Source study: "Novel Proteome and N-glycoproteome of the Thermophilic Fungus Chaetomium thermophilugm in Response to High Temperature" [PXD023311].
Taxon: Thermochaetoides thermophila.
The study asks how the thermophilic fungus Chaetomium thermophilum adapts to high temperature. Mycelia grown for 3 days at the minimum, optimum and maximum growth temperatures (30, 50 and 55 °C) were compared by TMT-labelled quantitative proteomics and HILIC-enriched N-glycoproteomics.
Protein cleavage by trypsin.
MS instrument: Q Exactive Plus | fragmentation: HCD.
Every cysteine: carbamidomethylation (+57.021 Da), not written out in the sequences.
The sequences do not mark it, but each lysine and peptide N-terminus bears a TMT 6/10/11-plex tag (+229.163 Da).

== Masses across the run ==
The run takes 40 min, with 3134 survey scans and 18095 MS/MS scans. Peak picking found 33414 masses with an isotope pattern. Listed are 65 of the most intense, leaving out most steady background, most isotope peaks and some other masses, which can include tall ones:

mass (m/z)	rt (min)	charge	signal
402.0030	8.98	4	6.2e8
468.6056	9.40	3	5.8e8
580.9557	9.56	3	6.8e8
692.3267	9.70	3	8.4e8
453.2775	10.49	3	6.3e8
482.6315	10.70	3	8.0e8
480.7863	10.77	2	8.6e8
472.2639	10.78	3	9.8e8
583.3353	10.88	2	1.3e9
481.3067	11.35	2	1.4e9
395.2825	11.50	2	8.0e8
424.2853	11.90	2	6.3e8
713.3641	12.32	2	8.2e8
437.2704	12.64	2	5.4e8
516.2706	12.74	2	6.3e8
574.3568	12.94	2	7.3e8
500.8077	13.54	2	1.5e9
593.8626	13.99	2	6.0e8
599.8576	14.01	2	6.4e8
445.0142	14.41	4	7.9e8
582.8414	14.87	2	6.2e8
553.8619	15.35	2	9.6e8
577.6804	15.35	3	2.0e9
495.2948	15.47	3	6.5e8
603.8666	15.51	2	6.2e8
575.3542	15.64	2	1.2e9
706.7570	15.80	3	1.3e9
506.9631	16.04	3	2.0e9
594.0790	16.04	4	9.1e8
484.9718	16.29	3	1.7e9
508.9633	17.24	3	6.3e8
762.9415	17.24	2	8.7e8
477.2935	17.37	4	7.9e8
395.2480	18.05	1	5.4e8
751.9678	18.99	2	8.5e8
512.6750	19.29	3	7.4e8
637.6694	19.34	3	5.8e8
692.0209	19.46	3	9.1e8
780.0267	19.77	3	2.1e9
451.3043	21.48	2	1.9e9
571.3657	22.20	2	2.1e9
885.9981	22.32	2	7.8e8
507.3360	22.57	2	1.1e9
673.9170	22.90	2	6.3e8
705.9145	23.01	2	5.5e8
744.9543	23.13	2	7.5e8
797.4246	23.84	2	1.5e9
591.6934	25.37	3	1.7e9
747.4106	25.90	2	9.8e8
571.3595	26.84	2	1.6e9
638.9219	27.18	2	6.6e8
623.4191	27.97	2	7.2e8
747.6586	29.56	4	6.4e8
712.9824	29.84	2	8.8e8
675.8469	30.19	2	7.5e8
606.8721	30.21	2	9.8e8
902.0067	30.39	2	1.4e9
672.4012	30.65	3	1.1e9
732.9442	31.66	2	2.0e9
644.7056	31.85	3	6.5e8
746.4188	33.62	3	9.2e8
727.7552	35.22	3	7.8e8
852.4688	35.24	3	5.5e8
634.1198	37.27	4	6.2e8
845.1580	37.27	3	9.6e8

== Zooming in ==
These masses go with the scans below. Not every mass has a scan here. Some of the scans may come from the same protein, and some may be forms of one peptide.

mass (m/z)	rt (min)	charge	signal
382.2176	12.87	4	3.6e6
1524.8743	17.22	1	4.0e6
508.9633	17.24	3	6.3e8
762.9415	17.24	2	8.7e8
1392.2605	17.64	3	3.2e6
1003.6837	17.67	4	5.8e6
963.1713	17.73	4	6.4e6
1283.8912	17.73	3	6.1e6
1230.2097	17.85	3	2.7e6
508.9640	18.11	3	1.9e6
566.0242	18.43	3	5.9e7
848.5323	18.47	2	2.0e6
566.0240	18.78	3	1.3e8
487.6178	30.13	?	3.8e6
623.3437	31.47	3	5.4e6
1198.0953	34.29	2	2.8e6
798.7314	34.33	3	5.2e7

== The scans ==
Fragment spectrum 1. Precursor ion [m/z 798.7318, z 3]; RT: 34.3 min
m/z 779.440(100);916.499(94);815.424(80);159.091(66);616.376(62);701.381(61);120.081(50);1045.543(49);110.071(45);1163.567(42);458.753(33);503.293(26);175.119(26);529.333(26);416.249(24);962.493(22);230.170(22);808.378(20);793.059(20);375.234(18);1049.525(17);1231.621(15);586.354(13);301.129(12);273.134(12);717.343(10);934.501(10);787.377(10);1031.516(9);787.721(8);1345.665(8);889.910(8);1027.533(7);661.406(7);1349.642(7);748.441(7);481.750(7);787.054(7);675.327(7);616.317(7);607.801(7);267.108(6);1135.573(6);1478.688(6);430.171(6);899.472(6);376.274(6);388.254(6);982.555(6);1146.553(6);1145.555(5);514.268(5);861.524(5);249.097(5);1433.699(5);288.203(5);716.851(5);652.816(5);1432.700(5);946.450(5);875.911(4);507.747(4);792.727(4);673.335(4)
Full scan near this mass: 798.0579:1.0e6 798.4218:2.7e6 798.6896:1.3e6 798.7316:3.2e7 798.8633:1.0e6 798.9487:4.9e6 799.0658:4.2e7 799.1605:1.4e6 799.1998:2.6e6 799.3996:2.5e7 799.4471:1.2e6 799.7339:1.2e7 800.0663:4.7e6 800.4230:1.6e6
Sequence: WLGDNFSNWEHYLQSIR (confidence 0.99)
Fragment annotation:
110.071,Imm-H
120.081,Imm-F
159.091,Imm-W
175.119,y1
230.170,intact tag
249.097,int. EH-H2O
267.108,int. EH
273.134,int. NW-CO
288.203,y2
301.129,int. NW
375.234,y3
388.254,a1
416.249,b1
430.171,int. NWE
458.753,y7^2
503.293,y4
514.268,y8-H2O^2
529.333,b2
586.354,b3
607.801,y9-NH3^2
616.317,y9^2
616.376,y5
673.335,y10^2
701.381,b4
716.851,y11^2
779.440,y6
792.727,parent-H2O^3
793.059,parent-NH3^3
808.378,b11^2
815.424,b5
889.910,b12^2
899.472,y7-NH3
916.499,y7
934.501,a6
946.450,b13^2
962.493,b6
1027.533,y8-H2O
1031.516,b7-H2O
1045.543,y8
1049.525,b7
1135.573,a8
1145.555,b8-H2O
1146.553,b8-H2O iso1
1163.567,b8
1231.621,y9
1345.665,y10
1349.642,b9
1432.700,y11
1433.699,y11 iso1
1478.688,b10

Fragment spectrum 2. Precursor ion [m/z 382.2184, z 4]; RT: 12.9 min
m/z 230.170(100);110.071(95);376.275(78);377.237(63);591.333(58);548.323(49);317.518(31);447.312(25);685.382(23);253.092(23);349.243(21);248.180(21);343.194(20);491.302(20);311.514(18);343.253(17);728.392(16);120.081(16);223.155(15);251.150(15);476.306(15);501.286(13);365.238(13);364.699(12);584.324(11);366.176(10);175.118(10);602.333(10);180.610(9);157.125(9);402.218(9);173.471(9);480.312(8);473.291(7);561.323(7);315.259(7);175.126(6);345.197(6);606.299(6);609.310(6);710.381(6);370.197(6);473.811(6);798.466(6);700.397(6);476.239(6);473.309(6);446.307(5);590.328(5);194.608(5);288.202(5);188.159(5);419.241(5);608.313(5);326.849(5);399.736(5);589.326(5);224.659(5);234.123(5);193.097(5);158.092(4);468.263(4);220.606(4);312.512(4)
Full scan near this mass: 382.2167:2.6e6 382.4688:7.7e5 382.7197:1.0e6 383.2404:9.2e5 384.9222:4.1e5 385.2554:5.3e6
Sequence: FVDHLHGN(deam)K (confidence 0.99)
Fragment annotation:
110.071,Imm-H
120.081,Imm-F
223.155,int. HL-CO
230.170,intact tag
251.150,int. HL
253.092,int. DH
312.512,y6^3
326.849,b6^3
343.194,y4^2
349.243,a1
364.699,b4^2
366.176,int. DHL
376.275,y1
377.237,b1
399.736,y5^2
468.263,y6^2
473.291,y2-H2O
476.306,b2
491.302,y2
548.323,y3
591.333,b3
685.382,y4
700.397,a4
710.381,b4-H2O
728.392,b4
798.466,y5

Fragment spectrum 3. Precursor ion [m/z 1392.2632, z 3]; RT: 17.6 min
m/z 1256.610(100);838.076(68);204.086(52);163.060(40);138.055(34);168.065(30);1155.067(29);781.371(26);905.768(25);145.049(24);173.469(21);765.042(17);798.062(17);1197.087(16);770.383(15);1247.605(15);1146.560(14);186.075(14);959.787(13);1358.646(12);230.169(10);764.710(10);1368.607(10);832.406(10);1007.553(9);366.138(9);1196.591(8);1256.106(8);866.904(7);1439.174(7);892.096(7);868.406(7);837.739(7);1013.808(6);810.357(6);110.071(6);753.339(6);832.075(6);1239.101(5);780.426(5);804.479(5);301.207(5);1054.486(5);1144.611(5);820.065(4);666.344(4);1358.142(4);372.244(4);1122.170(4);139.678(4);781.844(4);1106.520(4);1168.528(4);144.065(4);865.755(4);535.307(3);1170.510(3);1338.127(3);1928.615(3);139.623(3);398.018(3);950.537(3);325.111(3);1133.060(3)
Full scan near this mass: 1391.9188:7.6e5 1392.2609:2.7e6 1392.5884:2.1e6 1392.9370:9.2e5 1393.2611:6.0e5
Sequence: AAYMDSWNAEHGGISN(HexNAc2Hex9)K at M+1 (confidence 0.90)
Fragment annotation:
110.071,Imm-H
138.055,ox HexNAc fragment
144.065,ox HexNAc fragment
168.065,ox HexNAc-2H2O
186.075,ox HexNAc-H2O
204.086,ox HexNAc
230.169,intact tag
301.207,b1
366.138,ox HexHexNAc
372.244,b2
535.307,b3
666.344,b4
753.339,b11^2
770.383,Y0^3
781.371,b5
781.844,b12^2
804.479,y6
810.357,b13^2
838.076,Y1^3
866.904,b14^2
868.406,b6
905.768,Y2^3
959.787,Y3^3
1013.808,Y4^3
1054.486,b7
1155.067,Y0^2
1168.528,b8
1256.610,Y1^2
1358.142,Y2^2
1358.646,Y2^2 iso1
1368.607,b10
1439.174,Y3^2

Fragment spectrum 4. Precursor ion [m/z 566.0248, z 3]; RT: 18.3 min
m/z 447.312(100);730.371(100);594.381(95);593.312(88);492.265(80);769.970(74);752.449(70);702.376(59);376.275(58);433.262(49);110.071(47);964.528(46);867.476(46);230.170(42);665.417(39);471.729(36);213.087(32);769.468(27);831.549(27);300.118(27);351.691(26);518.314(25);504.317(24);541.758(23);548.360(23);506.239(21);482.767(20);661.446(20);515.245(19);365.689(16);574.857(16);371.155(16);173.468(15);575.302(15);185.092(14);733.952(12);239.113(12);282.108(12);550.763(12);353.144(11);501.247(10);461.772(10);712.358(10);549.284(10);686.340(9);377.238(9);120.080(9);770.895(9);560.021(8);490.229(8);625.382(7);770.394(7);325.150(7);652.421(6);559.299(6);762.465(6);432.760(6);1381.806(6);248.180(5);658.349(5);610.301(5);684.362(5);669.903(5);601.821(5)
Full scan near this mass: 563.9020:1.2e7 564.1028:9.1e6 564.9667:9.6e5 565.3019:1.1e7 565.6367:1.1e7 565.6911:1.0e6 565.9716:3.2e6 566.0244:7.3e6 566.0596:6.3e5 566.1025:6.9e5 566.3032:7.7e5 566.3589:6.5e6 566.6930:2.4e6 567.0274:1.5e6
Sequence: YKN(deam)GILTAK (confidence 0.99)
Fragment annotation:
230.170,intact tag
376.275,y1
433.262,b3^2
447.312,y2
461.772,b4^2
518.314,b5^2
548.360,y3
560.021,parent-H2O^3
574.857,b6^2
625.382,b7^2
652.421,y8^2
661.446,y4
831.549,y6

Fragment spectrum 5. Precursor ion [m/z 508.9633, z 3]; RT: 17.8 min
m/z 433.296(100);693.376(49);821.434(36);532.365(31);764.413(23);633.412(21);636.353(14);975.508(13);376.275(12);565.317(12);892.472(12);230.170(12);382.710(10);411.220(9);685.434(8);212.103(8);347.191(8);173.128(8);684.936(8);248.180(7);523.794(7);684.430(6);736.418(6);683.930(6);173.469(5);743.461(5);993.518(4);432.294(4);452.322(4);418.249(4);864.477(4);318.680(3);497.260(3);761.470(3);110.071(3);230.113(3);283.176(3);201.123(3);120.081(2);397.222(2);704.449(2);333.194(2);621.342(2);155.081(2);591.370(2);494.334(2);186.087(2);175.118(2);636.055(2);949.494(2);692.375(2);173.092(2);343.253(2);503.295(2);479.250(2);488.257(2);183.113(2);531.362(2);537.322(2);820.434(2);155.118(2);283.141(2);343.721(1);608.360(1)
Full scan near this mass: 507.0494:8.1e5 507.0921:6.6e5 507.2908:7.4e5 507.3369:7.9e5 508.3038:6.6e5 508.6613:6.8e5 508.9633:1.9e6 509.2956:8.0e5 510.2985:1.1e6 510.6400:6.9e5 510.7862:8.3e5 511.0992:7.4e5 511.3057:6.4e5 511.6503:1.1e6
Sequence: STFAGAGATVGK (confidence 0.99)
Fragment annotation:
120.081,Imm-F
155.081,int. AT-H2O
173.092,int. AT
173.128,int. TV-CO
183.113,int. TV-H2O
186.087,int. GAG
201.123,int. TV
212.103,int. GAT-H2O
230.113,int. GAT
230.170,intact tag
343.721,y5-H2O^2
376.275,y1
418.249,b2
433.296,y2
532.365,y3
537.322,a3
565.317,b3
608.360,a4
633.412,y4
636.353,b4
693.376,b5
704.449,y5
736.418,a6
743.461,y6-H2O
761.470,y6
764.413,b6
821.434,b7
864.477,a8
892.472,b8
975.508,b9-H2O
993.518,b9

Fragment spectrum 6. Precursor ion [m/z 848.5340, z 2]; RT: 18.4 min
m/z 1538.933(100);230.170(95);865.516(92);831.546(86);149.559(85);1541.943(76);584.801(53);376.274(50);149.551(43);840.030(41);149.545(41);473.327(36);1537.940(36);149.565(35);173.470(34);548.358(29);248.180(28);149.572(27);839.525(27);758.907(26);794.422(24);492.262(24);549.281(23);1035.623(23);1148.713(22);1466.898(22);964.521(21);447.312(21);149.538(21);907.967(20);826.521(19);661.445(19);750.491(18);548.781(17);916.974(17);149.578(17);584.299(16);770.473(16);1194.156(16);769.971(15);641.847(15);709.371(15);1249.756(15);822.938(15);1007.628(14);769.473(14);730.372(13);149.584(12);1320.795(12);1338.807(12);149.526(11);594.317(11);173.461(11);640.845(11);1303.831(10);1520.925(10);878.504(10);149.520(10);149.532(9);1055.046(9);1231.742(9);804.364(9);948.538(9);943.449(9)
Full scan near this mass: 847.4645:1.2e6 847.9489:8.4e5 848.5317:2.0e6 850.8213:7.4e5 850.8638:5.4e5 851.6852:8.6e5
Same neutral mass as scan 4, in a different charge state and at about the same time. Shared peaks include scan 4's y1, y2, y3, y4 and y6.
Sequence: YKN(deam)GILTAK (confidence 0.99)
Fragment annotation:
230.170,intact tag
376.274,y1
447.312,y2
548.358,y3
661.445,y4
750.491,b2
831.546,y6
839.525,parent-H2O^2
840.030,parent-NH3^2
865.516,b3
1007.628,a5
1035.623,b5
1148.713,b6
1231.742,b7-H2O
1249.756,b7
1303.831,y8
1320.795,b8

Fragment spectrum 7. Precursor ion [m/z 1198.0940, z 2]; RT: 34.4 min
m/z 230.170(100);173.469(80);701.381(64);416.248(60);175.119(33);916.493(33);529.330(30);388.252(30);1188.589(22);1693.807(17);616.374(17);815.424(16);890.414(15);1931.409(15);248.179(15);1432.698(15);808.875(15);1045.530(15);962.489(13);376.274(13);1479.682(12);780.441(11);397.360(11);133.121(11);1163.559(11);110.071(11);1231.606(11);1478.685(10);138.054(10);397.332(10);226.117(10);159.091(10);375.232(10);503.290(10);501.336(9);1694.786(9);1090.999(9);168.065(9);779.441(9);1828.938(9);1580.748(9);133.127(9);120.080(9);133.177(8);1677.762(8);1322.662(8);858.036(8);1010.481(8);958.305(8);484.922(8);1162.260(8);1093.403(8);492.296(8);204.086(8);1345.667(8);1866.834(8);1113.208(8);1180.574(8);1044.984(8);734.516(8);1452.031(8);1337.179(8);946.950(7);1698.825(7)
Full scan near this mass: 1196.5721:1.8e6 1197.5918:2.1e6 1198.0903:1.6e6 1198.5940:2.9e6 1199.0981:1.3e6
Sequence: WLGDNFSNWEHYLQSIR at M+1 (confidence 0.99)
Fragment annotation:
110.071,Imm-H
120.080,Imm-F
159.091,Imm-W
175.119,y1
230.170,intact tag
375.232,y3
388.252,a1
416.248,b1
501.336,a2
503.290,y4
529.330,b2
616.374,y5
701.381,b4
779.441,y6
780.441,y6 iso1
815.424,b5
916.493,y7
962.489,b6
1010.481,b14^2
1044.984,b15-H2O^2
1045.530,y8
1163.559,b8
1188.589,parent-H2O^2
1231.606,y9
1345.667,y10
1432.698,y11
1478.685,b10
1479.682,b10 iso1
1693.807,y13

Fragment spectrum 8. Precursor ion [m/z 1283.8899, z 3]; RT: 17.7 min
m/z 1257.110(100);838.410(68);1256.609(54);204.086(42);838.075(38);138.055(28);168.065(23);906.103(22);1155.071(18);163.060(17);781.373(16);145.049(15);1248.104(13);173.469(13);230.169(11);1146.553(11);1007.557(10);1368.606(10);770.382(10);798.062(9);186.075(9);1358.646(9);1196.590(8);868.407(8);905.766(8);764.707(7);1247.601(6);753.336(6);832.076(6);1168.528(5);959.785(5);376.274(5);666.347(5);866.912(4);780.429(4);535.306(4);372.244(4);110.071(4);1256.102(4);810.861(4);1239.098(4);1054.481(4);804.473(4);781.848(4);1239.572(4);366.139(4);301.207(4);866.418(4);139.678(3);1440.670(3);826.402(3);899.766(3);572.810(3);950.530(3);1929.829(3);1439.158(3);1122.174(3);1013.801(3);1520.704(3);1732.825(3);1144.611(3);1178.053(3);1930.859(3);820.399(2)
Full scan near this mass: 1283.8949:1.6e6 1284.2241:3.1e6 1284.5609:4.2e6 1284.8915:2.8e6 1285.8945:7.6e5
Sequence: AAYMDSWNAEHGGISN(HexNAc2Hex7)K (confidence 0.90)
Fragment annotation:
110.071,Imm-H
138.055,ox HexNAc fragment
168.065,ox HexNAc-2H2O
186.075,ox HexNAc-H2O
204.086,ox HexNAc
230.169,intact tag
301.207,b1
366.139,ox HexHexNAc
372.244,b2
376.274,y1
535.306,b3
666.347,b4
753.336,b11^2
770.382,Y0^3
781.373,b5
781.848,b12^2
804.473,y6
838.075,Y1^3
838.410,Y1^3 iso1
868.407,b6
905.766,Y2^3
906.103,Y2^3 iso1
959.785,Y3^3
1013.801,Y4^3
1054.481,b7
1155.071,Y0^2
1168.528,b8
1239.572,b9
1256.609,Y1^2
1257.110,Y1^2 iso1
1368.606,b10

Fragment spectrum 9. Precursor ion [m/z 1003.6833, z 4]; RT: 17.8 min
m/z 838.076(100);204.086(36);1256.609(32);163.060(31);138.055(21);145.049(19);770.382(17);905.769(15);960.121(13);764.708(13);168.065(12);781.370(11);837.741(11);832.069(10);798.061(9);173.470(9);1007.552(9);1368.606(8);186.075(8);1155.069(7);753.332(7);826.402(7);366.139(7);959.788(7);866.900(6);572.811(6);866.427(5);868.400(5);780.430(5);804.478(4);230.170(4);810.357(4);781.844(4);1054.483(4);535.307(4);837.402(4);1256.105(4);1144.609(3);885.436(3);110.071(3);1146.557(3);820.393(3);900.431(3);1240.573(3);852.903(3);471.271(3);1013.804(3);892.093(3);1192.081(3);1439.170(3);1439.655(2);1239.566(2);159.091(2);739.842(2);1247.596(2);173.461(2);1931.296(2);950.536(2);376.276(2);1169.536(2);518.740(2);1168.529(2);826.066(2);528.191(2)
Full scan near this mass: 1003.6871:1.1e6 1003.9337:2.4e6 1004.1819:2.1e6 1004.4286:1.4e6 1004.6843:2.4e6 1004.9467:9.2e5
Sequence: AAYMDSWNAEHGGISN(HexNAc2Hex8)K (confidence 0.90)
Fragment annotation:
110.071,Imm-H
138.055,ox HexNAc fragment
159.091,Imm-W
168.065,ox HexNAc-2H2O
186.075,ox HexNAc-H2O
204.086,ox HexNAc
230.170,intact tag
366.139,ox HexHexNAc
376.276,y1
471.271,y7^2
528.191,ox Hex2HexNAc
535.307,b3
753.332,b11^2
770.382,Y0^3
781.370,b5
781.844,b12^2
804.478,y6
810.357,b13^2
838.076,Y1^3
866.900,b14^2
868.400,b6
905.769,Y2^3
959.788,Y3^3
960.121,Y3^3 iso1
1013.804,Y4^3
1054.483,b7
1155.069,Y0^2
1168.529,b8
1169.536,b8 iso1
1239.566,b9
1240.573,b9 iso1
1256.609,Y1^2
1368.606,b10
1439.170,Y3^2

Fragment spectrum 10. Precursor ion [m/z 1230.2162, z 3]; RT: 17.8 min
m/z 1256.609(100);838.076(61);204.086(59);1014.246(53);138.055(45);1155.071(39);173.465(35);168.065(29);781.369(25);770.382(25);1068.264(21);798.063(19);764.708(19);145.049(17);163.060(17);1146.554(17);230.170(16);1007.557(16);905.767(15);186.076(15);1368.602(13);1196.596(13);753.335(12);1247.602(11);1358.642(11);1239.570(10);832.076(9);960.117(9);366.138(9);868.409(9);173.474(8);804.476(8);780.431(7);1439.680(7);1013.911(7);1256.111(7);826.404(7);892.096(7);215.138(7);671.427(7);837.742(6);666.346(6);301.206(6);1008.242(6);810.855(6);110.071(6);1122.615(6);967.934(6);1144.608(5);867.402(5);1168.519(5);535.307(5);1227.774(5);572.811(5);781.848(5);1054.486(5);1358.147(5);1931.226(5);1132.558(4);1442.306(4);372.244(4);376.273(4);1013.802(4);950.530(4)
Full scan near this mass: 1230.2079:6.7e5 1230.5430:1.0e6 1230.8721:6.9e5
Sequence: AAYMDSWNAEHGGISN(HexNAc2Hex6)K at M+1 (confidence 0.90)
Fragment annotation:
110.071,Imm-H
138.055,ox HexNAc fragment
168.065,ox HexNAc-2H2O
186.076,ox HexNAc-H2O
204.086,ox HexNAc
230.170,intact tag
301.206,b1
366.138,ox HexHexNAc
372.244,b2
376.273,y1
535.307,b3
666.346,b4
753.335,b11^2
770.382,Y0^3
781.369,b5
781.848,b12^2
804.476,y6
838.076,Y1^3
868.409,b6
905.767,Y2^3
1013.802,Y4^3
1054.486,b7
1155.071,Y0^2
1168.519,b8
1239.570,b9
1256.609,Y1^2
1358.147,Y2^2
1358.642,Y2^2 iso1
1368.602,b10

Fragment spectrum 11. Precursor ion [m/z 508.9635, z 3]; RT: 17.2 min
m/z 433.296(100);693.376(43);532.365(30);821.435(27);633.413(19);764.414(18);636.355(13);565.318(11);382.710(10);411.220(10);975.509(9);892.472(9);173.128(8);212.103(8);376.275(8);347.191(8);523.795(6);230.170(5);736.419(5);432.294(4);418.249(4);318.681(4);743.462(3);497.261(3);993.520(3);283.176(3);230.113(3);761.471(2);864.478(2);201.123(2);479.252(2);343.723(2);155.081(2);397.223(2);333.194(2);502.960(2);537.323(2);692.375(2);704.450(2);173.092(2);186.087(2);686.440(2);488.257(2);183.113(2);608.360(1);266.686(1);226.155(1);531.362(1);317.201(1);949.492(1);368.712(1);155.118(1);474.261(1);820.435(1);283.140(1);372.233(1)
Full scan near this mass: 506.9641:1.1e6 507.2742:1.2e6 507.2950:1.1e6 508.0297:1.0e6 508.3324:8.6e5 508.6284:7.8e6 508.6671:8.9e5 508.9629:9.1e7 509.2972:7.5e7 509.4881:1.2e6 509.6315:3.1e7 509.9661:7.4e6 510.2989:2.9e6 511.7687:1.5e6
The same precursor as scan 5. Shared peaks include scan 5's b8, b9, y1, y2, y3, y4, y5 and y6.
Sequence: STFAGAGATVGK (confidence 0.99)
Fragment annotation:
155.081,int. AT-H2O
173.092,int. AT
173.128,int. TV-CO
183.113,int. TV-H2O
186.087,int. GAG
201.123,int. TV
212.103,int. GAT-H2O
230.113,int. GAT
230.170,intact tag
266.686,y3^2
317.201,b1
343.723,y5-H2O^2
372.233,y6-H2O^2
376.275,y1
418.249,b2
433.296,y2
502.960,parent-H2O^3
532.365,y3
537.323,a3
565.318,b3
608.360,a4
633.413,y4
636.355,b4
686.440,y5-H2O
693.376,b5
704.450,y5
736.419,a6
743.462,y6-H2O
761.471,y6
764.414,b6
821.435,b7
864.478,a8
892.472,b8
975.509,b9-H2O
993.520,b9

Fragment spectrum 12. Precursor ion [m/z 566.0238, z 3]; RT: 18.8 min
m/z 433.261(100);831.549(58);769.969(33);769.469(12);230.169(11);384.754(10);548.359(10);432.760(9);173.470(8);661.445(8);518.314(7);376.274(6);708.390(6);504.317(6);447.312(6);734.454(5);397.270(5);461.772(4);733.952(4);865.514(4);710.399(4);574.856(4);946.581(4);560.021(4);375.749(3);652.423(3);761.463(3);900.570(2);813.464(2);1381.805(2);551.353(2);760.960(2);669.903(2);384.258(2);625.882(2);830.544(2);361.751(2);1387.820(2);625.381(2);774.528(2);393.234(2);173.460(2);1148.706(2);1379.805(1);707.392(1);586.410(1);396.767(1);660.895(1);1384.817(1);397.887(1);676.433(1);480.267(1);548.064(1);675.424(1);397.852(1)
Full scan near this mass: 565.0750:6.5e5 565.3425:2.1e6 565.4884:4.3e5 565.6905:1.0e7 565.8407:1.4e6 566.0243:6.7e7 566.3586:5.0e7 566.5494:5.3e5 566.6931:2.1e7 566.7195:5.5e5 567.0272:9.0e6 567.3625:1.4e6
Same precursor as scan 4. Recurring here: that scan's b6^2, b7^2, y1, y2, y3, y4, y6 and y8^2.
Sequence: YKN(deam)GILTAK (confidence 0.99)
Fragment annotation:
230.169,intact tag
375.749,b2^2
376.274,y1
393.234,b1
433.261,b3^2
447.312,y2
461.772,b4^2
518.314,b5^2
548.359,y3
560.021,parent-H2O^3
574.856,b6^2
625.381,b7^2
625.882,b7^2 iso1
652.423,y8^2
660.895,b8^2
661.445,y4
774.528,y5
831.549,y6
865.514,b3
946.581,y7
1148.706,b6

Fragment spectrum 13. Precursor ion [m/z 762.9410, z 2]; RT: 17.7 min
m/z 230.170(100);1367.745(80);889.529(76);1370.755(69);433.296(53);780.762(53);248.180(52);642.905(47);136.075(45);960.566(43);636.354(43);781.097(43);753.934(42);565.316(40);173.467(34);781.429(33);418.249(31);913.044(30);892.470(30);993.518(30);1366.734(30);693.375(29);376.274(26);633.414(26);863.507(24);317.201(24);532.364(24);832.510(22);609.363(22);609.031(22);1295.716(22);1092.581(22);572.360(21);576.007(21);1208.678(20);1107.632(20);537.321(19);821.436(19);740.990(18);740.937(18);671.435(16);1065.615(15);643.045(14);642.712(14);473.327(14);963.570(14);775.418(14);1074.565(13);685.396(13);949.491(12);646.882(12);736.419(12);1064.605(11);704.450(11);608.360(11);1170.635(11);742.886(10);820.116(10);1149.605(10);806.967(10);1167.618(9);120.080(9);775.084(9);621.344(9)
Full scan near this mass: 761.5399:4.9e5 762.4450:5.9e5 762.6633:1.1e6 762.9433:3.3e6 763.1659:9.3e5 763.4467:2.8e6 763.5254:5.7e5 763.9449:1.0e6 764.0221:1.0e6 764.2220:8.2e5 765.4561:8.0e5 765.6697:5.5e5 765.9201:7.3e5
The same neutral mass as scan 5, at another charge and at about the same time. The peaks in common include that scan's b7, b8, b9, y1, y2, y3, y4 and y5.
Sequence: STFAGAGATVGK (confidence 0.99)
Fragment annotation:
120.080,Imm-F
230.170,intact tag
317.201,b1
376.274,y1
418.249,b2
433.296,y2
532.364,y3
537.321,a3
565.316,b3
608.360,a4
633.414,y4
636.354,b4
693.375,b5
704.450,y5
753.934,parent-H2O^2
821.436,b7
832.510,y7
889.529,y8
892.470,b8
960.566,y9
993.518,b9
1092.581,b10
1107.632,y10
1149.605,b11
1208.678,y11

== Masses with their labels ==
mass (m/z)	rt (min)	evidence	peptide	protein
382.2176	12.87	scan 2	FVDHLHGN(deam)K	Probable alpha/beta-glucosidase agdC (G0SD45)
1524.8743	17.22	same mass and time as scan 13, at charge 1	STFAGAGATVGK	Probable alpha/beta-glucosidase agdC (G0SD45)
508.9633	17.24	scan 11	STFAGAGATVGK	Probable alpha/beta-glucosidase agdC (G0SD45)
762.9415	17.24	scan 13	STFAGAGATVGK	Probable alpha/beta-glucosidase agdC (G0SD45)
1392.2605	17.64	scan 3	AAYMDSWNAEHGGISN(HexNAc2Hex9)K at M+1	Probable alpha/beta-glucosidase agdC (G0SD45)
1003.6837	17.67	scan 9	AAYMDSWNAEHGGISN(HexNAc2Hex8)K	Probable alpha/beta-glucosidase agdC (G0SD45)
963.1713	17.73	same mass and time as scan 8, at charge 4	AAYMDSWNAEHGGISN(HexNAc2Hex7)K	Probable alpha/beta-glucosidase agdC (G0SD45)
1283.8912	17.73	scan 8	AAYMDSWNAEHGGISN(HexNAc2Hex7)K	Probable alpha/beta-glucosidase agdC (G0SD45)
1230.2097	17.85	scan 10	AAYMDSWNAEHGGISN(HexNAc2Hex6)K at M+1	Probable alpha/beta-glucosidase agdC (G0SD45)
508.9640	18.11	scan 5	STFAGAGATVGK	Probable alpha/beta-glucosidase agdC (G0SD45)
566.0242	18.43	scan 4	YKN(deam)GILTAK	Probable alpha/beta-glucosidase agdC (G0SD45)
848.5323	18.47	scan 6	YKN(deam)GILTAK	Probable alpha/beta-glucosidase agdC (G0SD45)
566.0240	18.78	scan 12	YKN(deam)GILTAK	Probable alpha/beta-glucosidase agdC (G0SD45)
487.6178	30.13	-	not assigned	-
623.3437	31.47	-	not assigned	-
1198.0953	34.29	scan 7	WLGDNFSNWEHYLQSIR at M+1	Probable alpha/beta-glucosidase agdC (G0SD45)
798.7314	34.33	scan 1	WLGDNFSNWEHYLQSIR	Probable alpha/beta-glucosidase agdC (G0SD45)

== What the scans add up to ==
- Scans 1, 2, 3, 4, 5, 6, 7, 8, 9, 10, 11, 12 and 13: 5 peptides of Probable alpha/beta-glucosidase agdC (CTHT_0050770, G0SD45, Chaetomium thermophilum). These scans cover residues 346-354, 541-557, 605-633 and 867-875 of its 926 residues.